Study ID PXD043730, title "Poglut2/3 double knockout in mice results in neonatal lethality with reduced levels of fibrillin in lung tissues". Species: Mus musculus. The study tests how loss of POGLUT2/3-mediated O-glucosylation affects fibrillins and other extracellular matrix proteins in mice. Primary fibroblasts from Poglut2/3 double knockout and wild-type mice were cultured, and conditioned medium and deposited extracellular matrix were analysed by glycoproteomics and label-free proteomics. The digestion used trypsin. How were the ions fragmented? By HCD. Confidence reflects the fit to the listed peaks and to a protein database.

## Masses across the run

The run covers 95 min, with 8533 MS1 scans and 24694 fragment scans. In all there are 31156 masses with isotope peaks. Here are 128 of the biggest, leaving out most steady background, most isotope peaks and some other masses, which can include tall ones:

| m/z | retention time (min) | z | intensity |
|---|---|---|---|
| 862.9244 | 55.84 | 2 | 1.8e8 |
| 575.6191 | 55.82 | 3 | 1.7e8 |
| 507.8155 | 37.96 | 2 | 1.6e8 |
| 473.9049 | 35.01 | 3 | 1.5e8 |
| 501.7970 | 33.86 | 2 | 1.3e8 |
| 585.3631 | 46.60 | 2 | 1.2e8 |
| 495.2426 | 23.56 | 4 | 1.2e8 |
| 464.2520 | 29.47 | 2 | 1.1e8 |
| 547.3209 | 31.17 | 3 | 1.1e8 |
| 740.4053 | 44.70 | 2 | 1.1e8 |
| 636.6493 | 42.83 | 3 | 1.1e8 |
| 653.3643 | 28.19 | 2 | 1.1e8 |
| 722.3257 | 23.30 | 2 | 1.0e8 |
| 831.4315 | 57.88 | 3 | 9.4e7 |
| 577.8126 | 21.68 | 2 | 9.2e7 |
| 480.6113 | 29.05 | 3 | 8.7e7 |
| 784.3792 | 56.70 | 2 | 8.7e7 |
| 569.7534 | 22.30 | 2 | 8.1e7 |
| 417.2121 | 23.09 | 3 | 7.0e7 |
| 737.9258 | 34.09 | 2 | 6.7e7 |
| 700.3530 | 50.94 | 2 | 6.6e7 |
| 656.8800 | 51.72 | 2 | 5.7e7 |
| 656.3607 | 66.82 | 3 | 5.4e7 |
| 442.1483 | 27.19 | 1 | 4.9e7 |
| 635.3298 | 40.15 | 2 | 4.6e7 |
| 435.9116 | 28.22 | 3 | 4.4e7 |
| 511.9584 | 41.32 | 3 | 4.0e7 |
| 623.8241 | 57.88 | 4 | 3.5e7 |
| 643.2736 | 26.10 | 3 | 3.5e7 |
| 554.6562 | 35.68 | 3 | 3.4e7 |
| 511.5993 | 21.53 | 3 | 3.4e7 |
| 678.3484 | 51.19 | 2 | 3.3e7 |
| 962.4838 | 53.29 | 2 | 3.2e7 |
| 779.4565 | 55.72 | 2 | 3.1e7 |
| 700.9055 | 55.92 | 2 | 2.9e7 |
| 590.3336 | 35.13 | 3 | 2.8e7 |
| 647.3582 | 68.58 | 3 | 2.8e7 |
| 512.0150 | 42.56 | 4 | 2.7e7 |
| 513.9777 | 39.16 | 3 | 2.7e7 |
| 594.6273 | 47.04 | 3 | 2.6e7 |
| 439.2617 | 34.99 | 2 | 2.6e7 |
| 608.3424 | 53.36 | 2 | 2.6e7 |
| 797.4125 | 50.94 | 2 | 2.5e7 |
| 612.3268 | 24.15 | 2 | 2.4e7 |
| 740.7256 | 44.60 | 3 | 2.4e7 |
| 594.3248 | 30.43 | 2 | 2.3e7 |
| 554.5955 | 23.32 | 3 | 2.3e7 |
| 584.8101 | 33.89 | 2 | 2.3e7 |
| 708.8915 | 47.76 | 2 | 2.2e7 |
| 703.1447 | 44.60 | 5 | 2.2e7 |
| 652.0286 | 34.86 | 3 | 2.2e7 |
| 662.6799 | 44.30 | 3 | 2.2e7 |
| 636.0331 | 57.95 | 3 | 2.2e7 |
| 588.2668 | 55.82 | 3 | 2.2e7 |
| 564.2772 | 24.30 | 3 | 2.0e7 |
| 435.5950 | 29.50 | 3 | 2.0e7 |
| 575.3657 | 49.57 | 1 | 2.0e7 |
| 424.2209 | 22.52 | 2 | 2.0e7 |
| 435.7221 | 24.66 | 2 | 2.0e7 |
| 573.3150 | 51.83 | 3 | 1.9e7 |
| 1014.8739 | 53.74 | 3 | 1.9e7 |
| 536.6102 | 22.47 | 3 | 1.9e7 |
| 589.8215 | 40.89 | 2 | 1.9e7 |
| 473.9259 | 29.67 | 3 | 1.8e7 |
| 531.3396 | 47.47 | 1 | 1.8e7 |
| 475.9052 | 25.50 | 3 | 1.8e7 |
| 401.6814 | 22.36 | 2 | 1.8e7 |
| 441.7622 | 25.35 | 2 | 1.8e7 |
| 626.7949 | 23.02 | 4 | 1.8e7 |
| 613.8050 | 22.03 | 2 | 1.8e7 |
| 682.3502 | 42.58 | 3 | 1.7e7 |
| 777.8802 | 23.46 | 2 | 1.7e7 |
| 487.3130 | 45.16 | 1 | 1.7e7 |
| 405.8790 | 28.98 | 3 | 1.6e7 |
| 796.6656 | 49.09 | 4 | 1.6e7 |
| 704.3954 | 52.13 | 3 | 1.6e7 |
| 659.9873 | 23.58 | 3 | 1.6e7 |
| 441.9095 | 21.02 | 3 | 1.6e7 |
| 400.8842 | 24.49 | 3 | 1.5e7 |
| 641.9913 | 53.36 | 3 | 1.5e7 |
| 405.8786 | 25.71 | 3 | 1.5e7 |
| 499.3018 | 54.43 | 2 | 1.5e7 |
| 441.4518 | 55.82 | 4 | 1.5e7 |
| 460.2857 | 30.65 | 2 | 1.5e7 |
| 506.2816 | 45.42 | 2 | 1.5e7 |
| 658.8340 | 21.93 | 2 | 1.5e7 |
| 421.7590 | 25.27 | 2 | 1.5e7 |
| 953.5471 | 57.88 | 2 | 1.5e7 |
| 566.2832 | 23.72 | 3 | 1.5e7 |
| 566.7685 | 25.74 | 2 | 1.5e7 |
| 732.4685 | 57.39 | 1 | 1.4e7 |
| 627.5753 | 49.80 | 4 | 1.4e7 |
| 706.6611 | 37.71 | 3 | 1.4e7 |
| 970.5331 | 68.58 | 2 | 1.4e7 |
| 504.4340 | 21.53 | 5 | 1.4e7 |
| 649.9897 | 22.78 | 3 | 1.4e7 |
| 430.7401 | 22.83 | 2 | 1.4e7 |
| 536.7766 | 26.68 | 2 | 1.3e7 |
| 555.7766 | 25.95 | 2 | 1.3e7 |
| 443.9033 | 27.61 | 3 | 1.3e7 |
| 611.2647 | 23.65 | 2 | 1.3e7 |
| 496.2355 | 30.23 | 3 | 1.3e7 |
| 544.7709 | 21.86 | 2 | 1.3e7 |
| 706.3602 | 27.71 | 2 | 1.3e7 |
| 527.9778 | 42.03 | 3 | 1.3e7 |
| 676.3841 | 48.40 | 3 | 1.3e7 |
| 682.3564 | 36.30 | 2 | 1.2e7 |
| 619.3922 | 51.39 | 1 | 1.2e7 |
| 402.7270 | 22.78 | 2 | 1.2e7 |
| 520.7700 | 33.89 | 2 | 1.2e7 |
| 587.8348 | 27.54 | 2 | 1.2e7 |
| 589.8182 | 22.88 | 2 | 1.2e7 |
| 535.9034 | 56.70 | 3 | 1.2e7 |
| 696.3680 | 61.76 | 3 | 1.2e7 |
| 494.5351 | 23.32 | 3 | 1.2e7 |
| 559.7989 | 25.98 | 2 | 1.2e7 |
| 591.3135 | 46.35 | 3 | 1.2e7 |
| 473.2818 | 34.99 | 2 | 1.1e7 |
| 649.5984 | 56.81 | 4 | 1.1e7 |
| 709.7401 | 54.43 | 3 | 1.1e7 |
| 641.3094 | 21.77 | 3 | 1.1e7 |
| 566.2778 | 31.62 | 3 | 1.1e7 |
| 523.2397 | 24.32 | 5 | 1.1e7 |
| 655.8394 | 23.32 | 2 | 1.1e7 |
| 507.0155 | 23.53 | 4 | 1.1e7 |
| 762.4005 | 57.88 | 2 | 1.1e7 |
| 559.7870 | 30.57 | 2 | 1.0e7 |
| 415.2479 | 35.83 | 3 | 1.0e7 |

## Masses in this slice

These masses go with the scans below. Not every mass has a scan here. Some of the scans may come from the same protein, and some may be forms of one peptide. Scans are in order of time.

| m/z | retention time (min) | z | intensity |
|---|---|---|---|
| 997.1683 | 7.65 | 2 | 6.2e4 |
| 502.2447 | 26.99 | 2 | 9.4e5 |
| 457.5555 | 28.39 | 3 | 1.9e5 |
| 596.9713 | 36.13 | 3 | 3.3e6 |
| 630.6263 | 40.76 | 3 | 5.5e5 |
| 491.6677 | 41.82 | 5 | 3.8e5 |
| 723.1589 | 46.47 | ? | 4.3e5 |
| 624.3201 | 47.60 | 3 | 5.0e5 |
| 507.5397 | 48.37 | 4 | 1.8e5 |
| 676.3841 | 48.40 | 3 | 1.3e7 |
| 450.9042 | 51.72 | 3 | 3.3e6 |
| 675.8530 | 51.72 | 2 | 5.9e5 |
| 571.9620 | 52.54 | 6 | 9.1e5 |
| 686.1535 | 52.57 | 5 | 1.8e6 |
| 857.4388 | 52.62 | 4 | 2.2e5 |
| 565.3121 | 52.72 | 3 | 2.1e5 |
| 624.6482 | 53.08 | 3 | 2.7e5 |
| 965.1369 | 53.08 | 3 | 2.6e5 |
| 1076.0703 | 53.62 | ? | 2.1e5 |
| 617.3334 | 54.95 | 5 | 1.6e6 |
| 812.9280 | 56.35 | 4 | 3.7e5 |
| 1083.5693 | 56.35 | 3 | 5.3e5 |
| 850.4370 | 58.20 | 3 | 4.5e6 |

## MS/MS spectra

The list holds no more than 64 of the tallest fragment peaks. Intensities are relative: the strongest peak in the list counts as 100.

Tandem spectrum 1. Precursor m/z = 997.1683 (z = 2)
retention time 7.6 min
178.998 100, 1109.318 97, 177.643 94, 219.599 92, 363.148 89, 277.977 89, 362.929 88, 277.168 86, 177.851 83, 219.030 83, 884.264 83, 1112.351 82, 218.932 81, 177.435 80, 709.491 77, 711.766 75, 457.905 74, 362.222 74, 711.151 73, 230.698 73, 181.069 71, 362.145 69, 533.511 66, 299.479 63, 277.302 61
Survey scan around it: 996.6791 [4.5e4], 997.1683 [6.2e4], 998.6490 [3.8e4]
Possible peptides: no peptide assigned

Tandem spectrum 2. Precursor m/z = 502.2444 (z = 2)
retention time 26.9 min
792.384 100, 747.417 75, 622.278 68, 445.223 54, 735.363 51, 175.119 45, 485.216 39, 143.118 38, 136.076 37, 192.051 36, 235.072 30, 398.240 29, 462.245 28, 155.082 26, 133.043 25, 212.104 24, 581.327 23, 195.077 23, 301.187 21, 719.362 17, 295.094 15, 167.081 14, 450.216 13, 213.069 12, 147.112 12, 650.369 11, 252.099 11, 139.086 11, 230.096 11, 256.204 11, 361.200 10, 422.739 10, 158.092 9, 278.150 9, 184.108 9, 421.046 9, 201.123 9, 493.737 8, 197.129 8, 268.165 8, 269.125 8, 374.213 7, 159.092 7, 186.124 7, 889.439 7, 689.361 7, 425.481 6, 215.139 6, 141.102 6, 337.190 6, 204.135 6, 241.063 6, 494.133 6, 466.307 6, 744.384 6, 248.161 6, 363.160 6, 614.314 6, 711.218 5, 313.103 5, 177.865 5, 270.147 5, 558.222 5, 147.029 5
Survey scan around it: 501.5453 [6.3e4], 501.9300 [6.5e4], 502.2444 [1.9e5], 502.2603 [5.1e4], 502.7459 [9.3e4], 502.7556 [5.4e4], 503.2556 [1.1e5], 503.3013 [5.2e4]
Possible peptides:
#1 NPGLC[Carbamidomethyl]TWR: 99%
From: Metalloproteinase inhibitor 1 (Timp1, P12032)
Peak assignments:
792.384 100 [y6], 747.417 75 [n/a], 622.278 68 [y4], 445.223 54 [y7^2], 735.363 51 [y5], 175.119 45 [y1], 485.216 39 [n/a], 143.118 38 [n/a], 136.076 37 [n/a], 192.051 36 [n/a], 235.072 30 [n/a], 398.240 29 [n/a], 462.245 28 [y3], 155.082 26 [internal PG], 133.043 25 [imm. C(cam)], 212.104 24 [b2], 581.327 23 [n/a], 195.077 23 [b2-NH3], 301.187 21 [n/a], 719.362 17 [n/a], 295.094 15 [n/a], 167.081 14 [n/a], 450.216 13 [n/a], 213.069 12 [n/a], 147.112 12 [n/a], 650.369 11 [n/a], 252.099 11 [b3-NH3], 139.086 11 [n/a], 230.096 11 [n/a], 256.204 11 [n/a], 361.200 10 [y2], 422.739 10 [n/a], 158.092 9 [y1-NH3], 278.150 9 [n/a], 184.108 9 [a2], 421.046 9 [n/a], 201.123 9 [n/a], 493.737 8 [n/a], 197.129 8 [n/a], 268.165 8 [internal PGL], 269.125 8 [b3], 374.213 7 [n/a], 159.092 7 [imm. W], 186.124 7 [n/a], 889.439 7 [y7], 689.361 7 [n/a], 425.481 6 [n/a], 215.139 6 [n/a], 141.102 6 [n/a], 337.190 6 [n/a], 204.135 6 [n/a], 241.063 6 [n/a], 494.133 6 [n/a], 466.307 6 [n/a], 744.384 6 [n/a], 248.161 6 [n/a], 363.160 6 [n/a], 614.314 6 [n/a], 711.218 5 [n/a], 313.103 5 [n/a], 177.865 5 [n/a], 270.147 5 [n/a], 558.222 5 [n/a], 147.029 5 [n/a]

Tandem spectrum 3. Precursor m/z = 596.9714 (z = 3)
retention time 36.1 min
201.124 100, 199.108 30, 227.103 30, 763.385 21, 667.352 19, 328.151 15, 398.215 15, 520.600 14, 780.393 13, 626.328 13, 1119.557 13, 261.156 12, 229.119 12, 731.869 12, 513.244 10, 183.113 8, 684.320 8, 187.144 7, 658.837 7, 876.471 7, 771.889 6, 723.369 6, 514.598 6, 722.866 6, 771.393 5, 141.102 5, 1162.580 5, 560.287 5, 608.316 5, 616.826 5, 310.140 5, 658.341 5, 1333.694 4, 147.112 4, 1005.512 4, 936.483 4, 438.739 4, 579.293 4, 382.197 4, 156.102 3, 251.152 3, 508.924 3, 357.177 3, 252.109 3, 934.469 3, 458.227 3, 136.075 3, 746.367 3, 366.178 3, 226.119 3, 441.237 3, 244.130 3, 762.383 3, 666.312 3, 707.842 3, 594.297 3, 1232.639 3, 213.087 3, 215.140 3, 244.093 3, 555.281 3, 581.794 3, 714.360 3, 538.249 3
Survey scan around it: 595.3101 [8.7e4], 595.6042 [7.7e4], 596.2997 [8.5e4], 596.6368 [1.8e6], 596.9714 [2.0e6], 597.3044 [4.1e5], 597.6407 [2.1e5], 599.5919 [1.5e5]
Possible peptides:
#1 DLPETLNELHLDHNK with an M+1 precursor: 90%
From: Biglycan (Bgn, P28653)
Peak assignments:
201.124 100 [a2], 199.108 30 [internal PE-CO], 227.103 30 [internal PE], 763.385 21 [y6], 667.352 19 [y11^2], 328.151 15 [internal PET], 398.215 15 [y3], 520.600 14 [y13^3], 780.393 13 [y13^2], 626.328 13 [y5], 1119.557 13 [y9], 261.156 12 [y2], 229.119 12 [b2], 731.869 12 [y12^2], 513.244 10 [y4], 183.113 8 [n/a], 684.320 8 [internal PETLNE], 187.144 7 [internal TL-CO], 658.837 7 [y11-NH3^2], 876.471 7 [y7], 771.889 6 [y13-NH3^2], 723.369 6 [y12-H2O^2 M+1], 514.598 6 [n/a], 722.866 6 [y12-H2O^2], 771.393 5 [y13-H2O^2], 141.102 5 [n/a], 1162.580 5 [b10], 560.287 5 [y9^2], 608.316 5 [y5-H2O], 616.826 5 [y10^2], 310.140 5 [internal PET-H2O], 658.341 5 [y11-H2O^2], 1333.694 4 [y11], 147.112 4 [y1], 1005.512 4 [y8], 936.483 4 [n/a], 438.739 4 [y7^2], 579.293 4 [n/a], 382.197 4 [y6^2], 156.102 3 [n/a], 251.152 3 [internal LH], 508.924 3 [n/a], 357.177 3 [internal LNE], 252.109 3 [internal HN], 934.469 3 [n/a], 458.227 3 [internal ETLN], 136.075 3 [n/a], 746.367 3 [y6-NH3], 366.178 3 [internal HLD], 226.119 3 [n/a], 441.237 3 [internal LPET], 244.130 3 [y2-NH3], 762.383 3 [n/a], 666.312 3 [n/a], 707.842 3 [n/a], 594.297 3 [n/a], 1232.639 3 [y10], 213.087 3 [n/a], 215.140 3 [internal TL], 244.093 3 [internal NE], 555.281 3 [internal PETLN], 581.794 3 [b10^2], 714.360 3 [n/a], 538.249 3 [b5-H2O]

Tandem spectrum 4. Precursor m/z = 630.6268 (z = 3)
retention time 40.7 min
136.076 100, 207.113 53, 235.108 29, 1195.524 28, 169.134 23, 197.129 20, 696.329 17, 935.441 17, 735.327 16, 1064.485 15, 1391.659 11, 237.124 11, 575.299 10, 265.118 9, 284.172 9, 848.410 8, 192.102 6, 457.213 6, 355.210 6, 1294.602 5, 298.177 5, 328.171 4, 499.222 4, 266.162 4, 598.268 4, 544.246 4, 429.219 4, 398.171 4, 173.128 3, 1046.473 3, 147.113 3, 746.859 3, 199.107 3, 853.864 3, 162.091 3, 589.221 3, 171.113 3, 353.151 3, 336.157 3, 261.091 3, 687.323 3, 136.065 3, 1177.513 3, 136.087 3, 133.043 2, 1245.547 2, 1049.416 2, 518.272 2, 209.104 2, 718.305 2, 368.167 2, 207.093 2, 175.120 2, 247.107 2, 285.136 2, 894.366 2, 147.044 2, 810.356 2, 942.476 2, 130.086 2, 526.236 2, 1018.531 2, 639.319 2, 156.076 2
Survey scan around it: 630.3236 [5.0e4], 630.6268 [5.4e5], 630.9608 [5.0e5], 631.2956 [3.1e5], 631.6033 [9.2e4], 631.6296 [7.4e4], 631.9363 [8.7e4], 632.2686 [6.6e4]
Possible peptides:
#1 YAYTPVMESLC[Carbamidomethyl]GYAHK: 99%
From: Metalloproteinase inhibitor 1 (Timp1, P12032)
Peak assignments:
136.076 100 [imm. Y], 207.113 53 [a2], 235.108 29 [b2], 1195.524 28 [y10], 169.134 23 [internal PV-CO], 197.129 20 [internal PV], 696.329 17 [y12^2], 935.441 17 [y8], 735.327 16 [y6], 1064.485 15 [y9], 1391.659 11 [y12], 237.124 11 [internal YT-CO], 575.299 10 [y5], 265.118 9 [internal YT], 284.172 9 [y2], 848.410 8 [y7], 192.102 6 [n/a], 457.213 6 [internal PVME], 355.210 6 [y3], 1294.602 5 [y11], 298.177 5 [internal TPV], 328.171 4 [internal PVM], 499.222 4 [b4], 266.162 4 [y2-H2O], 598.268 4 [y10^2], 544.246 4 [internal PVMES], 429.219 4 [internal TPVM], 398.171 4 [b3], 173.128 3 [n/a], 1046.473 3 [y9-H2O], 147.113 3 [y1], 746.859 3 [y13^2], 199.107 3 [internal TP], 853.864 3 [n/a], 162.091 3 [n/a], 589.221 3 [n/a], 171.113 3 [internal TP-CO], 353.151 3 [n/a], 336.157 3 [internal AYT], 261.091 3 [internal ME], 687.323 3 [y12-H2O^2], 136.065 3 [n/a], 1177.513 3 [y10-H2O], 136.087 3 [n/a], 133.043 2 [imm. C(cam)], 1245.547 2 [n/a], 1049.416 2 [n/a], 518.272 2 [y4], 209.104 2 [internal AH], 718.305 2 [y6-NH3], 368.167 2 [y6^2], 207.093 2 [n/a], 175.120 2 [n/a], 247.107 2 [internal YT-H2O], 285.136 2 [n/a], 894.366 2 [n/a], 147.044 2 [n/a], 810.356 2 [n/a], 942.476 2 [n/a], 130.086 2 [y1-NH3], 526.236 2 [n/a], 1018.531 2 [n/a], 639.319 2 [n/a], 156.076 2 [n/a]

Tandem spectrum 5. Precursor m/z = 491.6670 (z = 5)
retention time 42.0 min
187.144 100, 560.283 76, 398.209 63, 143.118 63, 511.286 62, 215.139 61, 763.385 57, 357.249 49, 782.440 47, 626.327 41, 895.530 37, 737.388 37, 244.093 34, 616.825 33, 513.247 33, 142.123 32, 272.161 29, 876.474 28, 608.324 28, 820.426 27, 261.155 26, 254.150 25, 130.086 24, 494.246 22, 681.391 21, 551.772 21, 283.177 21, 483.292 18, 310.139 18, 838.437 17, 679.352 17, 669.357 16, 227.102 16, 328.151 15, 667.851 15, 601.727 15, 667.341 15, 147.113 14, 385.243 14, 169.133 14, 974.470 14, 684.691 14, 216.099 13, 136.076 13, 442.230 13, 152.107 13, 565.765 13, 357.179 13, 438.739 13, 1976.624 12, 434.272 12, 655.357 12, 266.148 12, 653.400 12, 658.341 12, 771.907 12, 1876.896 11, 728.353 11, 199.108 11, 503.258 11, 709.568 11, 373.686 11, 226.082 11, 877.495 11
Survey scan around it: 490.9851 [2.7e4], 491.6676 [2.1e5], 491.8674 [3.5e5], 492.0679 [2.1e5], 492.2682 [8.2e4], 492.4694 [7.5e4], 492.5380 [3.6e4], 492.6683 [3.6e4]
Possible peptides:
#1 LTGIPK[Carbamidomethyl]DLPETLNELHLDHNK: 65%
#2 LTGIPKD[Carbamidomethyl]LPETLNELHLDHNK: 10%
Too few site-determining ions to place the modification firmly.
From: Biglycan (Bgn, P28653), if the peptide is right
Peak assignments (first sequence):
187.144 100 [a2], 560.283 76 [y9^2], 398.209 63 [y3], 143.118 63 [n/a], 511.286 62 [internal IPK[Carbamidomethyl]D], 215.139 61 [b2], 763.385 57 [y6], 357.249 49 [a4], 782.440 47 [b7], 626.327 41 [y5], 895.530 37 [b8], 737.388 37 [internal PK[Carbamidomethyl]DLPE], 244.093 34 [internal NE], 616.825 33 [y10^2], 513.247 33 [y4], 142.123 32 [n/a], 272.161 29 [b3], 876.474 28 [y7], 608.324 28 [y5-H2O], 820.426 27 [n/a], 261.155 26 [y2], 254.150 25 [b3-H2O], 130.086 24 [y1-NH3], 494.246 22 [y8-H2O^2], 681.391 21 [n/a], 551.772 21 [y9-NH3^2], 283.177 21 [internal PK[Carbamidomethyl]], 483.292 18 [n/a], 310.139 18 [internal PET-H2O], 838.437 17 [n/a], 679.352 17 [n/a], 669.357 16 [n/a], 227.102 16 [internal PE], 328.151 15 [internal PET], 667.851 15 [n/a], 601.727 15 [n/a], 667.341 15 [y11^2], 147.113 14 [y1], 385.243 14 [b4], 169.133 14 [n/a], 974.470 14 [n/a], 684.691 14 [n/a], 216.099 13 [internal NE-CO], 136.076 13 [n/a], 442.230 13 [n/a], 152.107 13 [n/a], 565.765 13 [n/a], 357.179 13 [internal LNE], 438.739 13 [y7^2], 1976.624 12 [n/a], 434.272 12 [n/a], 655.357 12 [n/a], 266.148 12 [n/a], 653.400 12 [n/a], 658.341 12 [y16^3], 771.907 12 [n/a], 1876.896 11 [n/a], 728.353 11 [n/a], 199.108 11 [internal PE-CO], 503.258 11 [y8^2], 709.568 11 [n/a], 373.686 11 [y6-NH3^2], 226.082 11 [internal NE-H2O], 877.495 11 [n/a]

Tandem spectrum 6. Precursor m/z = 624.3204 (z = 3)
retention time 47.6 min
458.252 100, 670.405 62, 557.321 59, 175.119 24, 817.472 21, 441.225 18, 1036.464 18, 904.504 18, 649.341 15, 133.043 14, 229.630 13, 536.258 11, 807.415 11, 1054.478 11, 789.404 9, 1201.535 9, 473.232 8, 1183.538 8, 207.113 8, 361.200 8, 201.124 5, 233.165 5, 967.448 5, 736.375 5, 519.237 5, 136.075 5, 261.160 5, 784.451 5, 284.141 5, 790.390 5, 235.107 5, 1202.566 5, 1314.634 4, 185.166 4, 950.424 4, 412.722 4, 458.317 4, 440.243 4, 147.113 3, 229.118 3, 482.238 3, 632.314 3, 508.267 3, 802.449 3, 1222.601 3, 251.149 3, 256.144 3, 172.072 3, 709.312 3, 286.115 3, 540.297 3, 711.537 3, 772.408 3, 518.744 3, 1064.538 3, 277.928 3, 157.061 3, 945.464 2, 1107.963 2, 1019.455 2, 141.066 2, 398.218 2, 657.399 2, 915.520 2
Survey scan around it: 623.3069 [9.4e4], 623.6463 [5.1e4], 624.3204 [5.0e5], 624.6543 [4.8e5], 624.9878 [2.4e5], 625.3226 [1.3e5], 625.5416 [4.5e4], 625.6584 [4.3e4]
Possible peptides:
#1 NGNLHISAC[Carbamidomethyl]SFLVPWR: 99%
From: Metalloproteinase inhibitor 1 (Timp1, P12032)
Peak assignments:
458.252 100 [y3], 670.405 62 [y5], 557.321 59 [y4], 175.119 24 [y1], 817.472 21 [y6], 441.225 18 [y3-NH3], 1036.464 18 [b10-H2O], 904.504 18 [y7], 649.341 15 [b6], 133.043 14 [imm. C(cam)], 229.630 13 [y3^2], 536.258 11 [b5], 807.415 11 [b8], 1054.478 11 [b10], 789.404 9 [b8-H2O], 1201.535 9 [b11], 473.232 8 [n/a], 1183.538 8 [b11-H2O], 207.113 8 [internal SF-CO], 361.200 8 [y2], 201.124 5 [internal IS], 233.165 5 [internal FL-CO], 967.448 5 [b9], 736.375 5 [b7], 519.237 5 [b5-NH3], 136.075 5 [n/a], 261.160 5 [internal FL], 784.451 5 [n/a], 284.141 5 [internal PW], 790.390 5 [b8-NH3], 235.107 5 [internal SF], 1202.566 5 [n/a], 1314.634 4 [b12], 185.166 4 [n/a], 950.424 4 [b9-NH3], 412.722 4 [n/a], 458.317 4 [n/a], 440.243 4 [y3-H2O], 147.113 3 [n/a], 229.118 3 [n/a], 482.238 3 [n/a], 632.314 3 [b6-NH3], 508.267 3 [a5], 802.449 3 [n/a], 1222.601 3 [y10], 251.149 3 [internal LH], 256.144 3 [internal PW-CO], 172.072 3 [b2], 709.312 3 [n/a], 286.115 3 [b3], 540.297 3 [y4-NH3], 711.537 3 [n/a], 772.408 3 [n/a], 518.744 3 [n/a], 1064.538 3 [y8], 277.928 3 [n/a], 157.061 3 [n/a], 945.464 2 [n/a], 1107.963 2 [n/a], 1019.455 2 [n/a], 141.066 2 [n/a], 398.218 2 [n/a], 657.399 2 [n/a], 915.520 2 [n/a]

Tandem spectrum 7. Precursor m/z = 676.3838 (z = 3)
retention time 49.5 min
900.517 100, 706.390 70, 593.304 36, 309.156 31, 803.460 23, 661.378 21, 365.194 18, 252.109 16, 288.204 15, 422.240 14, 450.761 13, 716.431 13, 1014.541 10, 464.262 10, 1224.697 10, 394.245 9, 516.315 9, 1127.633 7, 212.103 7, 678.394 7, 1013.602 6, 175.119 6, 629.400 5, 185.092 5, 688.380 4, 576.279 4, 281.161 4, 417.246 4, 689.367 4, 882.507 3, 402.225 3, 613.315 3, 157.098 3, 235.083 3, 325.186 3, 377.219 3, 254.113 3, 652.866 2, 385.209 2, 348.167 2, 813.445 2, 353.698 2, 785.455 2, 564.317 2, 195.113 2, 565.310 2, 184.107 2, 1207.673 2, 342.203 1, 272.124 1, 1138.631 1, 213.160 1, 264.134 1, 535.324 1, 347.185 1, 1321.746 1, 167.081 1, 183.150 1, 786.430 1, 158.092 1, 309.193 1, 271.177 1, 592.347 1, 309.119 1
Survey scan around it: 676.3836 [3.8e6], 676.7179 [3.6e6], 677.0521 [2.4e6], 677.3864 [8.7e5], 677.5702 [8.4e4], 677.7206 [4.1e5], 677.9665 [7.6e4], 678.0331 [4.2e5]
Possible peptides:
#1 NHLVEIPPNLPSSLVELR: 99%
From: Biglycan (Bgn, P28653)
Peak assignments:
900.517 100 [y8], 706.390 70 [b6], 593.304 36 [b5], 309.156 31 [internal PPN], 803.460 23 [y7], 661.378 21 [y12^2], 365.194 18 [b3], 252.109 16 [b2], 288.204 15 [y2], 422.240 14 [internal IPPN], 450.761 13 [y8^2], 716.431 13 [y6], 1014.541 10 [b9], 464.262 10 [b4], 1224.697 10 [n/a], 394.245 9 [n/a], 516.315 9 [y4], 1127.633 7 [b10], 212.103 7 [internal PN], 678.394 7 [a6], 1013.602 6 [y9], 175.119 6 [y1], 629.400 5 [y5], 185.092 5 [internal PS], 688.380 4 [b6-H2O], 576.279 4 [b5-NH3], 281.161 4 [n/a], 417.246 4 [y3], 689.367 4 [b6-NH3], 882.507 3 [y8-H2O], 402.225 3 [b7^2], 613.315 3 [n/a], 157.098 3 [internal PS-CO], 235.083 3 [b2-NH3], 325.186 3 [internal PNL], 377.219 3 [n/a], 254.113 3 [internal PSS-H2O], 652.866 2 [y12-NH3^2], 385.209 2 [internal LPSS], 348.167 2 [b3-NH3], 813.445 2 [n/a], 353.698 2 [b6^2], 785.455 2 [y7-H2O], 564.317 2 [b10^2], 195.113 2 [internal PP], 565.310 2 [a5], 184.107 2 [internal PN-CO], 1207.673 2 [y11-NH3], 342.203 1 [internal LVE], 272.124 1 [internal PSS], 1138.631 1 [n/a], 213.160 1 [internal LV], 264.134 1 [n/a], 535.324 1 [n/a], 347.185 1 [b3-H2O], 1321.746 1 [y12], 167.081 1 [internal PS-H2O], 183.150 1 [n/a], 786.430 1 [n/a], 158.092 1 [y1-NH3], 309.193 1 [n/a], 271.177 1 [y2-NH3], 592.347 1 [n/a], 309.119 1 [n/a]

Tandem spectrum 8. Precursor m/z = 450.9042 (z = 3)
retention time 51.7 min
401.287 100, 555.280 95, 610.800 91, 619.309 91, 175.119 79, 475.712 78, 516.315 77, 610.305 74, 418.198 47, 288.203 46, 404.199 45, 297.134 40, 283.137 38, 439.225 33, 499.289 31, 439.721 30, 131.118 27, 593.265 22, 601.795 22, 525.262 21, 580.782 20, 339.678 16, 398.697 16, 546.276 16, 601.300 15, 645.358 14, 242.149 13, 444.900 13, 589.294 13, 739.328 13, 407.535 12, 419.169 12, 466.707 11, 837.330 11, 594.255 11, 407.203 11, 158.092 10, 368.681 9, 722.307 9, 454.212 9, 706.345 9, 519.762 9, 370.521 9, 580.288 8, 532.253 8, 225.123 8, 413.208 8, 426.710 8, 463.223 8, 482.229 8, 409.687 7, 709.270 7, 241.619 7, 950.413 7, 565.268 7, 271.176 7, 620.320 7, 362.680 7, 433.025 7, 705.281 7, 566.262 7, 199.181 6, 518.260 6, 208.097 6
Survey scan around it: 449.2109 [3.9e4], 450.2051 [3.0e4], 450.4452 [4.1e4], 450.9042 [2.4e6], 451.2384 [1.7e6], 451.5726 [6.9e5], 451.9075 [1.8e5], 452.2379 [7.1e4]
Possible peptides:
#1 IQAIELEDLLR + a calcium ion in place of two protons (+37.947 Da) (site open): 90%
From: Biglycan (Bgn, P28653)
Peak assignments:
401.287 100 [y3], 555.280 95 [y9^2], 610.800 91 [y10-NH3^2], 619.309 91 [y10^2], 175.119 79 [y1], 475.712 78 [n/a], 516.315 77 [y4], 610.305 74 [y10-H2O^2], 418.198 47 [n/a], 288.203 46 [y2], 404.199 45 [n/a], 297.134 40 [n/a], 283.137 38 [n/a], 439.225 33 [n/a], 499.289 31 [y4-NH3], 439.721 30 [n/a], 131.118 27 [n/a], 593.265 22 [b5], 601.795 22 [n/a], 525.262 21 [n/a], 580.782 20 [n/a], 339.678 16 [n/a], 398.697 16 [n/a], 546.276 16 [y9-H2O^2], 601.300 15 [n/a], 645.358 14 [y5], 242.149 13 [b2], 444.900 13 [precursor-H2O^3], 589.294 13 [n/a], 739.328 13 [n/a], 407.535 12 [n/a], 419.169 12 [n/a], 466.707 11 [n/a], 837.330 11 [n/a], 594.255 11 [n/a], 407.203 11 [n/a], 158.092 10 [y1-NH3], 368.681 9 [n/a], 722.307 9 [n/a], 454.212 9 [y7-H2O^2], 706.345 9 [b6], 519.762 9 [y8^2], 370.521 9 [y9^3], 580.288 8 [n/a], 532.253 8 [n/a], 225.123 8 [b2-NH3], 413.208 8 [y10^3], 426.710 8 [n/a], 463.223 8 [y7^2], 482.229 8 [n/a], 409.687 7 [n/a], 709.270 7 [n/a], 241.619 7 [n/a], 950.413 7 [b8], 565.268 7 [a5], 271.176 7 [y2-NH3], 620.320 7 [n/a], 362.680 7 [n/a], 433.025 7 [n/a], 705.281 7 [n/a], 566.262 7 [n/a], 199.181 6 [n/a], 518.260 6 [n/a], 208.097 6 [n/a]

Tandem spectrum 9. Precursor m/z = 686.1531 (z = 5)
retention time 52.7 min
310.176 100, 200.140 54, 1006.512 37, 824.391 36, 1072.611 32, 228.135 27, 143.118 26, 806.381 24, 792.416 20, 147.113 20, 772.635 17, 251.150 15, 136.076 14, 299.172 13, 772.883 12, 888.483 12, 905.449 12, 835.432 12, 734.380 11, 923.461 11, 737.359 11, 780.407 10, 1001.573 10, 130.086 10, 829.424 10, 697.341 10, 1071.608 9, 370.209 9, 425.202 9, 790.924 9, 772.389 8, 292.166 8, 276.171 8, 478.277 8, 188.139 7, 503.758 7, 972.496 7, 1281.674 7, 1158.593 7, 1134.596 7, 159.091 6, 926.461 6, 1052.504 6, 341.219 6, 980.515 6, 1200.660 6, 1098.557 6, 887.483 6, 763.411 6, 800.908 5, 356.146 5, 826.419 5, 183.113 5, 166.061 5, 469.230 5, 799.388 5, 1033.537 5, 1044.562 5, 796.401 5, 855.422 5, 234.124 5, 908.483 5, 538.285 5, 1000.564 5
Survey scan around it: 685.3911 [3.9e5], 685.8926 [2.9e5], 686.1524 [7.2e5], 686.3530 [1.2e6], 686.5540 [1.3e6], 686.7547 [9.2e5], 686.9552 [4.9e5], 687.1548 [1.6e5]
Possible peptides:
#1 NIIHGSDSVESAEKEIHLWFKPEELIDYK: 99%
From: Nucleoside diphosphate kinase B (Nme2, Q01768)
Peak assignments:
310.176 100 [y2], 200.140 54 [a2], 1006.512 37 [y8], 824.391 36 [b8], 1072.611 32 [n/a], 228.135 27 [b2], 143.118 26 [n/a], 806.381 24 [b8-H2O], 792.416 20 [y19^3], 147.113 20 [y1], 772.635 17 [n/a], 251.150 15 [internal IH], 136.076 14 [imm. Y], 299.172 13 [n/a], 772.883 12 [n/a], 888.483 12 [n/a], 905.449 12 [b9-H2O], 835.432 12 [y20^3], 734.380 11 [y11^2], 923.461 11 [b9], 737.359 11 [b7], 780.407 10 [y6], 1001.573 10 [n/a], 130.086 10 [y1-NH3], 829.424 10 [n/a], 697.341 10 [internal PEELID], 1071.608 9 [n/a], 370.209 9 [n/a], 425.202 9 [y3], 790.924 9 [y12^2], 772.389 8 [n/a], 292.166 8 [y2-H2O], 276.171 8 [internal FK], 478.277 8 [b4], 188.139 7 [n/a], 503.758 7 [y8^2], 972.496 7 [n/a], 1281.674 7 [y10], 1158.593 7 [n/a], 1134.596 7 [y9], 159.091 6 [imm. W], 926.461 6 [n/a], 1052.504 6 [b10], 341.219 6 [b3], 980.515 6 [y15^2], 1200.660 6 [n/a], 1098.557 6 [n/a], 887.483 6 [n/a], 763.411 6 [y18^3], 800.908 5 [n/a], 356.146 5 [internal PEE], 826.419 5 [n/a], 183.113 5 [n/a], 166.061 5 [n/a], 469.230 5 [internal PEEL], 799.388 5 [n/a], 1033.537 5 [n/a], 1044.562 5 [y16^2], 796.401 5 [a8], 855.422 5 [b16^2], 234.124 5 [n/a], 908.483 5 [n/a], 538.285 5 [y4], 1000.564 5 [n/a]

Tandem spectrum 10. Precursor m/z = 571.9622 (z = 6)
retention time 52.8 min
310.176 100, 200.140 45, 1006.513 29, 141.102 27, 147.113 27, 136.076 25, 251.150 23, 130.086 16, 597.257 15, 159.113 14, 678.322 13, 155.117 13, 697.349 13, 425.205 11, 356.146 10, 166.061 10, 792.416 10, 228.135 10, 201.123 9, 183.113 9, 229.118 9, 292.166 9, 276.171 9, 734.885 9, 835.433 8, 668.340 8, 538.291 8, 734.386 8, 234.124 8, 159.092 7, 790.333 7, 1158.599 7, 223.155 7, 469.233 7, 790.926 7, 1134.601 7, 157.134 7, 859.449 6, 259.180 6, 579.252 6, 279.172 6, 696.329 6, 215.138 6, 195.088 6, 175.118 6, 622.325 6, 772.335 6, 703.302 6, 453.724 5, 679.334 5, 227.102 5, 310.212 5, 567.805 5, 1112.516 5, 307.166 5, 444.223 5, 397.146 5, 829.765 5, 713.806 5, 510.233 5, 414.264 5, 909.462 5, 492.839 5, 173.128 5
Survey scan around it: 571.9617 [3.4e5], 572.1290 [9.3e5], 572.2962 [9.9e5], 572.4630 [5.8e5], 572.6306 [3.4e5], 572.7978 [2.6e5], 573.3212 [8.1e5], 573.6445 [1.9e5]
The same neutral mass as scan 9, in a different charge state and at about the same time. The peaks in common include that scan's y3, y4, y8, y9, y11^2, y12^2, y19^3 and y20^3.
Possible peptides:
#1 NIIHGSDSVESAEKEIHLWFKPEELIDYK: 99%
From: Nucleoside diphosphate kinase B (Nme2, Q01768)
Peak assignments:
310.176 100 [y2], 200.140 45 [a2], 1006.513 29 [y8], 141.102 27 [n/a], 147.113 27 [y1], 136.076 25 [imm. Y], 251.150 23 [internal IH], 130.086 16 [y1-NH3], 597.257 15 [n/a], 159.113 14 [n/a], 678.322 13 [n/a], 155.117 13 [n/a], 697.349 13 [n/a], 425.205 11 [y3], 356.146 10 [internal PEE], 166.061 10 [n/a], 792.416 10 [y19^3], 228.135 10 [b2], 201.123 9 [internal VE-CO], 183.113 9 [n/a], 229.118 9 [internal VE], 292.166 9 [y2-H2O], 276.171 9 [internal FK], 734.885 9 [y11^2 M+1], 835.433 8 [y20^3], 668.340 8 [n/a], 538.291 8 [y4], 734.386 8 [y11^2], 234.124 8 [n/a], 159.092 7 [imm. W], 790.333 7 [n/a], 1158.599 7 [n/a], 223.155 7 [internal IH-CO], 469.233 7 [internal PEEL], 790.926 7 [y12^2], 1134.601 7 [y9], 157.134 7 [n/a], 859.449 6 [y13^2], 259.180 6 [n/a], 579.252 6 [n/a], 279.172 6 [n/a], 696.329 6 [n/a], 215.138 6 [n/a], 195.088 6 [internal HG], 175.118 6 [n/a], 622.325 6 [b6], 772.335 6 [n/a], 703.302 6 [n/a], 453.724 5 [b9-NH3^2], 679.334 5 [n/a], 227.102 5 [internal PE], 310.212 5 [n/a], 567.805 5 [y9^2], 1112.516 5 [n/a], 307.166 5 [n/a], 444.223 5 [n/a], 397.146 5 [internal HGSD], 829.765 5 [n/a], 713.806 5 [n/a], 510.233 5 [n/a], 414.264 5 [n/a], 909.462 5 [y7], 492.839 5 [n/a], 173.128 5 [n/a]

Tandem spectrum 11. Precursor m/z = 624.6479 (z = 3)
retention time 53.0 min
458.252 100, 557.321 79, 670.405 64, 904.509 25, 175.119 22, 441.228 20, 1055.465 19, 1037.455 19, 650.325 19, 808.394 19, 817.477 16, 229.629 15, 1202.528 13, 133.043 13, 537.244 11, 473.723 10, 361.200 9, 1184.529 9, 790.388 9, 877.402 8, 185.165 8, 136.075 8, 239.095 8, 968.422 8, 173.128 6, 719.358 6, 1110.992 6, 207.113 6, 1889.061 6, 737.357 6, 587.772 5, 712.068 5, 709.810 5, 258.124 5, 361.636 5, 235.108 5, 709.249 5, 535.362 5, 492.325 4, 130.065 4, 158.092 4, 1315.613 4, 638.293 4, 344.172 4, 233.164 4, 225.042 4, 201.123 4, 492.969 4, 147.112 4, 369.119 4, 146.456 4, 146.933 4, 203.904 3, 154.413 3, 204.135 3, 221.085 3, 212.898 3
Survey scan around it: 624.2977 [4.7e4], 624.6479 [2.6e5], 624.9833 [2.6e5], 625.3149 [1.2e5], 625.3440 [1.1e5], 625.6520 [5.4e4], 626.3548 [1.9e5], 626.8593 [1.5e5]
Compared with scan 6, this peptide measures about 0.98 Da heavier. The peaks in common include that scan's y1, y2, y3, y3^2, y4, y5, y6 and y7. Moved by the same mass: that scan's b5 to 537.244, b6 to 650.325, b7 to 737.357, b8 to 808.394, b9 to 968.422.
Possible peptides:
#1 N[Deamidated]GNLHISAC[Carbamidomethyl]SFLVPWR: 98%
From: Metalloproteinase inhibitor 1 (Timp1, P12032)
Peak assignments:
458.252 100 [y3], 557.321 79 [y4], 670.405 64 [y5], 904.509 25 [y7], 175.119 22 [y1], 441.228 20 [y3-NH3], 1055.465 19 [b10], 1037.455 19 [b10-H2O], 650.325 19 [b6], 808.394 19 [b8], 817.477 16 [y6], 229.629 15 [y3^2], 1202.528 13 [b11], 133.043 13 [imm. C(cam)], 537.244 11 [b5], 473.723 10 [n/a], 361.200 9 [y2], 1184.529 9 [b11-H2O], 790.388 9 [b8-H2O], 877.402 8 [n/a], 185.165 8 [n/a], 136.075 8 [n/a], 239.095 8 [n/a], 968.422 8 [b9], 173.128 6 [internal IS-CO], 719.358 6 [b7-H2O], 1110.992 6 [n/a], 207.113 6 [internal SF-CO], 1889.061 6 [n/a], 737.357 6 [b7], 587.772 5 [n/a], 712.068 5 [n/a], 709.810 5 [n/a], 258.124 5 [n/a], 361.636 5 [n/a], 235.108 5 [internal SF], 709.249 5 [n/a], 535.362 5 [n/a], 492.325 4 [n/a], 130.065 4 [n/a], 158.092 4 [y1-NH3], 1315.613 4 [b12], 638.293 4 [n/a], 344.172 4 [y2-NH3], 233.164 4 [n/a], 225.042 4 [n/a], 201.123 4 [internal IS], 492.969 4 [n/a], 147.112 4 [n/a], 369.119 4 [n/a], 146.456 4 [n/a], 146.933 4 [n/a], 203.904 3 [n/a], 154.413 3 [n/a], 204.135 3 [n/a], 221.085 3 [n/a], 212.898 3 [n/a]

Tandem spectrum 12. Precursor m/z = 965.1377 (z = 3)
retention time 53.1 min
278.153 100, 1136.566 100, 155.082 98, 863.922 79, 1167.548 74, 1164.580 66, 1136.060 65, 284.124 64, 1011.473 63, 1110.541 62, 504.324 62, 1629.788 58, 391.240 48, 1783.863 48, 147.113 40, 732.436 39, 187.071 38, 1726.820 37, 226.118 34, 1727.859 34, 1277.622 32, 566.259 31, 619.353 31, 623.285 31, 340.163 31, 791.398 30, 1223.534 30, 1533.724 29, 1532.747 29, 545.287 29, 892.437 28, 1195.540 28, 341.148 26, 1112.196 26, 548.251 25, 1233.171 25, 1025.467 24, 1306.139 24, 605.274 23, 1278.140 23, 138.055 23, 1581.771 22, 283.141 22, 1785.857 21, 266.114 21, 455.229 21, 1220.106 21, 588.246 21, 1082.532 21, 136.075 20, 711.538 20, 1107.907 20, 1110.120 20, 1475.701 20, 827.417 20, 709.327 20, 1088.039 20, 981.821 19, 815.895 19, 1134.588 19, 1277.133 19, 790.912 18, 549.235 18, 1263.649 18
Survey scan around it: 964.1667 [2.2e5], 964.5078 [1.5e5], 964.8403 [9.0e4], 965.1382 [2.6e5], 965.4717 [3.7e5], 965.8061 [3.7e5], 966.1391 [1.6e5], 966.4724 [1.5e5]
Possible peptides:
#1 GPEGPQGPPGHVGPPGPDEC[Carbamidomethyl]EILDIIMK: 99%
From: Collagen alpha-1(VI) chain (Col6a1, Q04857)
Peak assignments:
278.153 100 [y2], 1136.566 100 [y21^2 M+1], 155.082 98 [b2], 863.922 79 [y15^2], 1167.548 74 [b13], 1164.580 66 [y22^2], 1136.060 65 [y21^2], 284.124 64 [b3], 1011.473 63 [b11], 1110.541 62 [b12], 504.324 62 [y4], 1629.788 58 [y14], 391.240 48 [y3], 1783.863 48 [y16], 147.113 40 [y1], 732.436 39 [y6], 187.071 38 [internal EG], 1726.820 37 [y15], 226.118 34 [internal PQ], 1727.859 34 [n/a], 1277.622 32 [n/a], 566.259 31 [b6], 619.353 31 [y5], 623.285 31 [b7], 340.163 31 [internal GPQG], 791.398 30 [n/a], 1223.534 30 [n/a], 1533.724 29 [n/a], 1532.747 29 [y13], 545.287 29 [internal PPGHVG], 892.437 28 [y16^2], 1195.540 28 [b24^2], 341.148 26 [b4], 1112.196 26 [n/a], 548.251 25 [b6-H2O], 1233.171 25 [n/a], 1025.467 24 [n/a], 1306.139 24 [n/a], 605.274 23 [b7-H2O], 1278.140 23 [n/a], 138.055 23 [n/a], 1581.771 22 [n/a], 283.141 22 [internal GPQ], 1785.857 21 [n/a], 266.114 21 [b3-H2O], 455.229 21 [n/a], 1220.106 21 [y23-NH3^2], 588.246 21 [n/a], 1082.532 21 [n/a], 136.075 20 [n/a], 711.538 20 [n/a], 1107.907 20 [n/a], 1110.120 20 [n/a], 1475.701 20 [y12], 827.417 20 [n/a], 709.327 20 [n/a], 1088.039 20 [n/a], 981.821 19 [n/a], 815.895 19 [b18^2], 1134.588 19 [y9], 1277.133 19 [y24^2], 790.912 18 [n/a], 549.235 18 [b6-NH3], 1263.649 18 [y10]

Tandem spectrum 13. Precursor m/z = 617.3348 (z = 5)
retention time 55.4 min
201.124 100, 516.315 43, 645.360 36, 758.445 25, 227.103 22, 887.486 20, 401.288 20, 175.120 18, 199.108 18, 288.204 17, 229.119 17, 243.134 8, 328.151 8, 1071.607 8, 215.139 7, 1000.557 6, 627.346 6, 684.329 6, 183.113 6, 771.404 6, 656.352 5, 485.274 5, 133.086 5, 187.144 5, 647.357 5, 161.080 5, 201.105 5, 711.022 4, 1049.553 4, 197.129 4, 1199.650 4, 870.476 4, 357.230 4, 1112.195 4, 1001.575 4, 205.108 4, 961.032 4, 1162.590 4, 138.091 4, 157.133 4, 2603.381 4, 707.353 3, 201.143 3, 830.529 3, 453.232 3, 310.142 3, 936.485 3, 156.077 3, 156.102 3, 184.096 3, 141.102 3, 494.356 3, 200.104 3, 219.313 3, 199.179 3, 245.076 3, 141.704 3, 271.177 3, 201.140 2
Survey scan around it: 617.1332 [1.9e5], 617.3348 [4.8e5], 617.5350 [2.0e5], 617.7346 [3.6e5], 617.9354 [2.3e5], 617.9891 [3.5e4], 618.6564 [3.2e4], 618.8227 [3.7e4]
Possible peptides:
#1 DLPETLNELHLDHNKIQAIELEDLLR with an M+1 precursor: 65%
#2 DLPETLDELHLDHNKIQAIELEDLLR: 25%
More than one peptide fits the precursor and some of the fragments.
From: Biglycan (Bgn, P28653), if the peptide is right
Peak assignments (first sequence):
201.124 100 [a2], 516.315 43 [y4], 645.360 36 [y5], 758.445 25 [y6], 227.103 22 [internal PE], 887.486 20 [y7], 401.288 20 [y3], 175.120 18 [y1], 199.108 18 [internal PE-CO], 288.204 17 [y2], 229.119 17 [b2], 243.134 8 [internal EL], 328.151 8 [internal PET], 1071.607 8 [y9], 215.139 7 [internal TL], 1000.557 6 [n/a], 627.346 6 [y5-H2O], 684.329 6 [n/a], 183.113 6 [n/a], 771.404 6 [n/a], 656.352 5 [n/a], 485.274 5 [n/a], 133.086 5 [n/a], 187.144 5 [internal TL-CO], 647.357 5 [n/a], 161.080 5 [n/a], 201.105 5 [n/a], 711.022 4 [n/a], 1049.553 4 [n/a], 197.129 4 [internal TL-H2O], 1199.650 4 [n/a], 870.476 4 [n/a], 357.230 4 [n/a], 1112.195 4 [n/a], 1001.575 4 [n/a], 205.108 4 [n/a], 961.032 4 [n/a], 1162.590 4 [n/a], 138.091 4 [n/a], 157.133 4 [n/a], 2603.381 4 [n/a], 707.353 3 [n/a], 201.143 3 [n/a], 830.529 3 [n/a], 453.232 3 [n/a], 310.142 3 [internal PET-H2O], 936.485 3 [n/a], 156.077 3 [n/a], 156.102 3 [n/a], 184.096 3 [n/a], 141.102 3 [n/a], 494.356 3 [n/a], 200.104 3 [internal QA], 219.313 3 [n/a], 199.179 3 [n/a], 245.076 3 [internal ED], 141.704 3 [n/a], 271.177 3 [y2-NH3], 201.140 2 [n/a]

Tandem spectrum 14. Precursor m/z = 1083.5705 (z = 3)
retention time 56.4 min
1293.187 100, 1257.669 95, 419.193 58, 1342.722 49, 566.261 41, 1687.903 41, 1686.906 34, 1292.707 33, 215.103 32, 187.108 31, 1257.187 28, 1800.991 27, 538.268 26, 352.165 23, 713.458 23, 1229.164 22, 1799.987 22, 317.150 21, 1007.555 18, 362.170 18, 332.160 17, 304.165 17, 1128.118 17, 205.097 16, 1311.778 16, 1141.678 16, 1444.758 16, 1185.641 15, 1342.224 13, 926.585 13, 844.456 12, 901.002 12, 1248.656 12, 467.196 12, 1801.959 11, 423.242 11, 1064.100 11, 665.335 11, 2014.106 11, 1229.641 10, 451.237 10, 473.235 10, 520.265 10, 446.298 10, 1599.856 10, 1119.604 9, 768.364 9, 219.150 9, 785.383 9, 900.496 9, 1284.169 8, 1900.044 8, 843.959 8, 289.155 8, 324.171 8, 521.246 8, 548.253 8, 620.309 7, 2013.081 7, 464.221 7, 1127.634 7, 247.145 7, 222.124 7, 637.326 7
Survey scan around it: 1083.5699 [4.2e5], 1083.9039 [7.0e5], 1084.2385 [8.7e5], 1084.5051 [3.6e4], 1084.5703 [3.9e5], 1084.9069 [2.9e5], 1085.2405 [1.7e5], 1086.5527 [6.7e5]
Possible peptides:
#1 DVFGFVAGSDQLNVISC[Carbamidomethyl]QGLSQGRPGISLVK: 99%
From: Collagen alpha-1(VI) chain (Col6a1, Q04857)
Peak assignments:
1293.187 100 [n/a], 1257.669 95 [n/a], 419.193 58 [b4], 1342.722 49 [n/a], 566.261 41 [b5], 1687.903 41 [y16 M+1], 1686.906 34 [y16], 1292.707 33 [n/a], 215.103 32 [b2], 187.108 31 [a2], 1257.187 28 [n/a], 1800.991 27 [y17 M+1], 538.268 26 [a5], 352.165 23 [internal FGF], 713.458 23 [y7], 1229.164 22 [n/a], 1799.987 22 [y17], 317.150 21 [n/a], 1007.555 18 [n/a], 362.170 18 [b3], 332.160 17 [n/a], 304.165 17 [internal VFG], 1128.118 17 [n/a], 205.097 16 [n/a], 1311.778 16 [y13], 1141.678 16 [y11], 1444.758 16 [n/a], 1185.641 15 [n/a], 1342.224 13 [y26^2], 926.585 13 [y9], 844.456 12 [y16^2 M+1], 901.002 12 [y17^2 M+1], 1248.656 12 [y24-NH3^2], 467.196 12 [n/a], 1801.959 11 [n/a], 423.242 11 [n/a], 1064.100 11 [n/a], 665.335 11 [b6], 2014.106 11 [n/a], 1229.641 10 [n/a], 451.237 10 [internal VFGF], 473.235 10 [n/a], 520.265 10 [n/a], 446.298 10 [y4], 1599.856 10 [y15], 1119.604 9 [n/a], 768.364 9 [n/a], 219.150 9 [n/a], 785.383 9 [n/a], 900.496 9 [y17^2], 1284.169 8 [y25-NH3^2], 1900.044 8 [n/a], 843.959 8 [y16^2], 289.155 8 [n/a], 324.171 8 [n/a], 521.246 8 [n/a], 548.253 8 [b5-H2O], 620.309 7 [n/a], 2013.081 7 [y19], 464.221 7 [n/a], 1127.634 7 [y21^2], 247.145 7 [n/a], 222.124 7 [n/a], 637.326 7 [n/a]

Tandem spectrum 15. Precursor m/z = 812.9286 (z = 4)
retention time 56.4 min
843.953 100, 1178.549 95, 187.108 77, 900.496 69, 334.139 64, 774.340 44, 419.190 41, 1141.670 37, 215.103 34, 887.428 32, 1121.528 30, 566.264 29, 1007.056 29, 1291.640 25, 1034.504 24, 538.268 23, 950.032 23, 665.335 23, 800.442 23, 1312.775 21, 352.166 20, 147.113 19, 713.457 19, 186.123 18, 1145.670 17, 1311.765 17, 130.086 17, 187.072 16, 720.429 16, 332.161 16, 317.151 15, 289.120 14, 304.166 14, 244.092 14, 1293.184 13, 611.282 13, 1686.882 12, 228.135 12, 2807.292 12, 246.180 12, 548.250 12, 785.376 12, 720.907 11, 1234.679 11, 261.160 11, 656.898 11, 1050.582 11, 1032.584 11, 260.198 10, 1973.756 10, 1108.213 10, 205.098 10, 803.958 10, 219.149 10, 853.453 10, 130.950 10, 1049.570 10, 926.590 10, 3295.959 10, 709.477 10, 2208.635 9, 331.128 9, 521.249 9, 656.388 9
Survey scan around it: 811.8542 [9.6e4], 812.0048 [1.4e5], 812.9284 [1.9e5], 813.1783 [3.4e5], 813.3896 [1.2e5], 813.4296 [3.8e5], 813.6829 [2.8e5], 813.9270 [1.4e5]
Same neutral mass as scan 14, in a different charge state and at about the same time. Shared peaks include scan 14's b6, y7, y9, y11, y13, y16, y16^2 and y17^2.
Possible peptides:
#1 DVFGFVAGSDQLNVISC[Carbamidomethyl]QGLSQGRPGISLVK: 99%
From: Collagen alpha-1(VI) chain (Col6a1, Q04857)
Peak assignments:
843.953 100 [y16^2], 1178.549 95 [n/a], 187.108 77 [a2], 900.496 69 [y17^2], 334.139 64 [n/a], 774.340 44 [n/a], 419.190 41 [b4], 1141.670 37 [y11], 215.103 34 [b2], 887.428 32 [n/a], 1121.528 30 [n/a], 566.264 29 [b5], 1007.056 29 [y19^2], 1291.640 25 [n/a], 1034.504 24 [n/a], 538.268 23 [a5], 950.032 23 [y18^2], 665.335 23 [b6], 800.442 23 [y15^2], 1312.775 21 [y13 M+1], 352.166 20 [internal FGF], 147.113 19 [y1], 713.457 19 [y7], 186.123 18 [n/a], 1145.670 17 [n/a], 1311.765 17 [y13], 130.086 17 [y1-NH3], 187.072 16 [n/a], 720.429 16 [y14^2], 332.161 16 [n/a], 317.151 15 [n/a], 289.120 14 [n/a], 304.166 14 [internal VFG], 244.092 14 [internal DQ], 1293.184 13 [n/a], 611.282 13 [n/a], 1686.882 12 [y16], 228.135 12 [internal LN], 2807.292 12 [n/a], 246.180 12 [y2], 548.250 12 [b5-H2O], 785.376 12 [n/a], 720.907 11 [n/a], 1234.679 11 [n/a], 261.160 11 [n/a], 656.898 11 [n/a], 1050.582 11 [n/a], 1032.584 11 [n/a], 260.198 10 [n/a], 1973.756 10 [n/a], 1108.213 10 [n/a], 205.098 10 [internal FG], 803.958 10 [n/a], 219.149 10 [n/a], 853.453 10 [n/a], 130.950 10 [n/a], 1049.570 10 [n/a], 926.590 10 [y9], 3295.959 10 [n/a], 709.477 10 [n/a], 2208.635 9 [n/a], 331.128 9 [internal SDQ], 521.249 9 [n/a], 656.388 9 [y13^2]

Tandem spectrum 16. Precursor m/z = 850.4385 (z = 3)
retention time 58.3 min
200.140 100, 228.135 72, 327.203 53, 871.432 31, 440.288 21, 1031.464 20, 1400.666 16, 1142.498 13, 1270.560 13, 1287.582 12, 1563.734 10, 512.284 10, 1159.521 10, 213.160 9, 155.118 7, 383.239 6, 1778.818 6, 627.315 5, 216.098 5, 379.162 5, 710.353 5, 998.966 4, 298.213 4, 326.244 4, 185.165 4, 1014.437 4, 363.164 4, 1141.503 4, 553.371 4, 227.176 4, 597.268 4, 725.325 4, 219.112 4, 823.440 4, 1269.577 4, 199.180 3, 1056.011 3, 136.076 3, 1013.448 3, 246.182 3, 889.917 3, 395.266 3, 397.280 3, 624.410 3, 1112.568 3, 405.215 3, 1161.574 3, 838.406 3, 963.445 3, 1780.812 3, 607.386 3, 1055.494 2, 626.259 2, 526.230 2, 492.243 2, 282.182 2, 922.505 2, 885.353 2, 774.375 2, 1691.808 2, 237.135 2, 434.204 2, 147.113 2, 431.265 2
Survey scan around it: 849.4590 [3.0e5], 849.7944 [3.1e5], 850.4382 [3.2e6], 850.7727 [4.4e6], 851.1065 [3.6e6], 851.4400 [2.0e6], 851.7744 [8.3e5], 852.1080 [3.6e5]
Possible peptides:
#1 QVVLC[Carbamidomethyl]ISVDVSQDYNQVENVIK: 50%
#2 QVVLIC[Carbamidomethyl]SVDVSQDYNQVENVIK: 5%
The order of two neighbouring residues is in doubt.
From: 3-ketodihydrosphingosine reductase (Kdsr, Q6GV12), if the peptide is right
Peak assignments (first sequence):
200.140 100 [a2], 228.135 72 [b2], 327.203 53 [b3], 871.432 31 [n/a], 440.288 21 [b4], 1031.464 20 [n/a], 1400.666 16 [n/a], 1142.498 13 [n/a], 1270.560 13 [n/a], 1287.582 12 [n/a], 1563.734 10 [n/a], 512.284 10 [n/a], 1159.521 10 [n/a], 213.160 9 [internal VL], 155.118 7 [n/a], 383.239 6 [n/a], 1778.818 6 [n/a], 627.315 5 [n/a], 216.098 5 [internal SQ], 379.162 5 [n/a], 710.353 5 [n/a], 998.966 4 [n/a], 298.213 4 [n/a], 326.244 4 [n/a], 185.165 4 [internal VL-CO], 1014.437 4 [n/a], 363.164 4 [n/a], 1141.503 4 [n/a], 553.371 4 [n/a], 227.176 4 [n/a], 597.268 4 [n/a], 725.325 4 [n/a], 219.112 4 [n/a], 823.440 4 [n/a], 1269.577 4 [n/a], 199.180 3 [n/a], 1056.011 3 [n/a], 136.076 3 [imm. Y], 1013.448 3 [n/a], 246.182 3 [n/a], 889.917 3 [n/a], 395.266 3 [n/a], 397.280 3 [n/a], 624.410 3 [n/a], 1112.568 3 [n/a], 405.215 3 [n/a], 1161.574 3 [n/a], 838.406 3 [n/a], 963.445 3 [n/a], 1780.812 3 [n/a], 607.386 3 [n/a], 1055.494 2 [n/a], 626.259 2 [n/a], 526.230 2 [n/a], 492.243 2 [n/a], 282.182 2 [n/a], 922.505 2 [n/a], 885.353 2 [n/a], 774.375 2 [n/a], 1691.808 2 [n/a], 237.135 2 [n/a], 434.204 2 [n/a], 147.113 2 [y1], 431.265 2 [n/a]

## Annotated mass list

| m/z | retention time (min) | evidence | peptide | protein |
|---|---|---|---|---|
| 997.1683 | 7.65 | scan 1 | no label | - |
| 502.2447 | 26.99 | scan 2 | NPGLC[Carbamidomethyl]TWR | Timp1 |
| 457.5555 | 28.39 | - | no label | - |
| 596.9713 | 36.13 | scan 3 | DLPETLNELHLDHNK with an M+1 precursor | Bgn |
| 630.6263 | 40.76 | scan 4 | YAYTPVMESLC[Carbamidomethyl]GYAHK | Timp1 |
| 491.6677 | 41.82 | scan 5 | LTGIPK[Carbamidomethyl]DLPETLNELHLDHNK (uncertain) | Bgn, if the peptide is right |
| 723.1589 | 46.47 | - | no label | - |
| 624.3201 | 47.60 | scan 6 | NGNLHISAC[Carbamidomethyl]SFLVPWR | Timp1 |
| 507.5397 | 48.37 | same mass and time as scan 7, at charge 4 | NHLVEIPPNLPSSLVELR | Bgn |
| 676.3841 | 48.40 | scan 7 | NHLVEIPPNLPSSLVELR | Bgn |
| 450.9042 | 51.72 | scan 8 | IQAIELEDLLR and a calcium ion in place of two protons (+37.947 Da), position not fixed by the fragments | Bgn |
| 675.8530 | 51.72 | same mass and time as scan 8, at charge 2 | IQAIELEDLLR plus a calcium ion in place of two protons (+37.947 Da), site not determined | Bgn |
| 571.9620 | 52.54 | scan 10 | NIIHGSDSVESAEKEIHLWFKPEELIDYK | Nme2 |
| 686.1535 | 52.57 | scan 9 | NIIHGSDSVESAEKEIHLWFKPEELIDYK | Nme2 |
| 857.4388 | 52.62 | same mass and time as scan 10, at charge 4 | NIIHGSDSVESAEKEIHLWFKPEELIDYK | Nme2 |
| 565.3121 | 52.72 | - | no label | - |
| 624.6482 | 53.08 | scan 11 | N[Deamidated]GNLHISAC[Carbamidomethyl]SFLVPWR | Timp1 |
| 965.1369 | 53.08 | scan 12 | GPEGPQGPPGHVGPPGPDEC[Carbamidomethyl]EILDIIMK | Col6a1 |
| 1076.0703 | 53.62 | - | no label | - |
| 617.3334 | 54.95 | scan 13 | DLPETLNELHLDHNKIQAIELEDLLR with an M+1 precursor (uncertain) | Bgn, if the peptide is right |
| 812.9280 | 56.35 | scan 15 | DVFGFVAGSDQLNVISC[Carbamidomethyl]QGLSQGRPGISLVK | Col6a1 |
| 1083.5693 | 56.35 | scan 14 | DVFGFVAGSDQLNVISC[Carbamidomethyl]QGLSQGRPGISLVK | Col6a1 |
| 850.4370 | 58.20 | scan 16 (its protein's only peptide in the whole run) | QVVLC[Carbamidomethyl]ISVDVSQDYNQVENVIK (uncertain) | Kdsr, if the peptide is right (rests on one peptide) |

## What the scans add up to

- Scans 2, 4, 6 and 11: 3 peptides of Metalloproteinase inhibitor 1 (Timp1, P12032). These scans cover residues 84-99, 115-130 and 193-200 of its 205 residues.
- Scans 3, 7 and 8: 3 peptides of Biglycan (Bgn, P28653). These scans cover residues 149-166 and 227-252 of its 369 residues. Scans 5 and 13 may belong here too.
- Scans 12, 14 and 15: 2 peptides of Collagen alpha-1(VI) chain (Col6a1, Q04857). These scans cover residues 574-601 and 757-787 of its 1025 residues.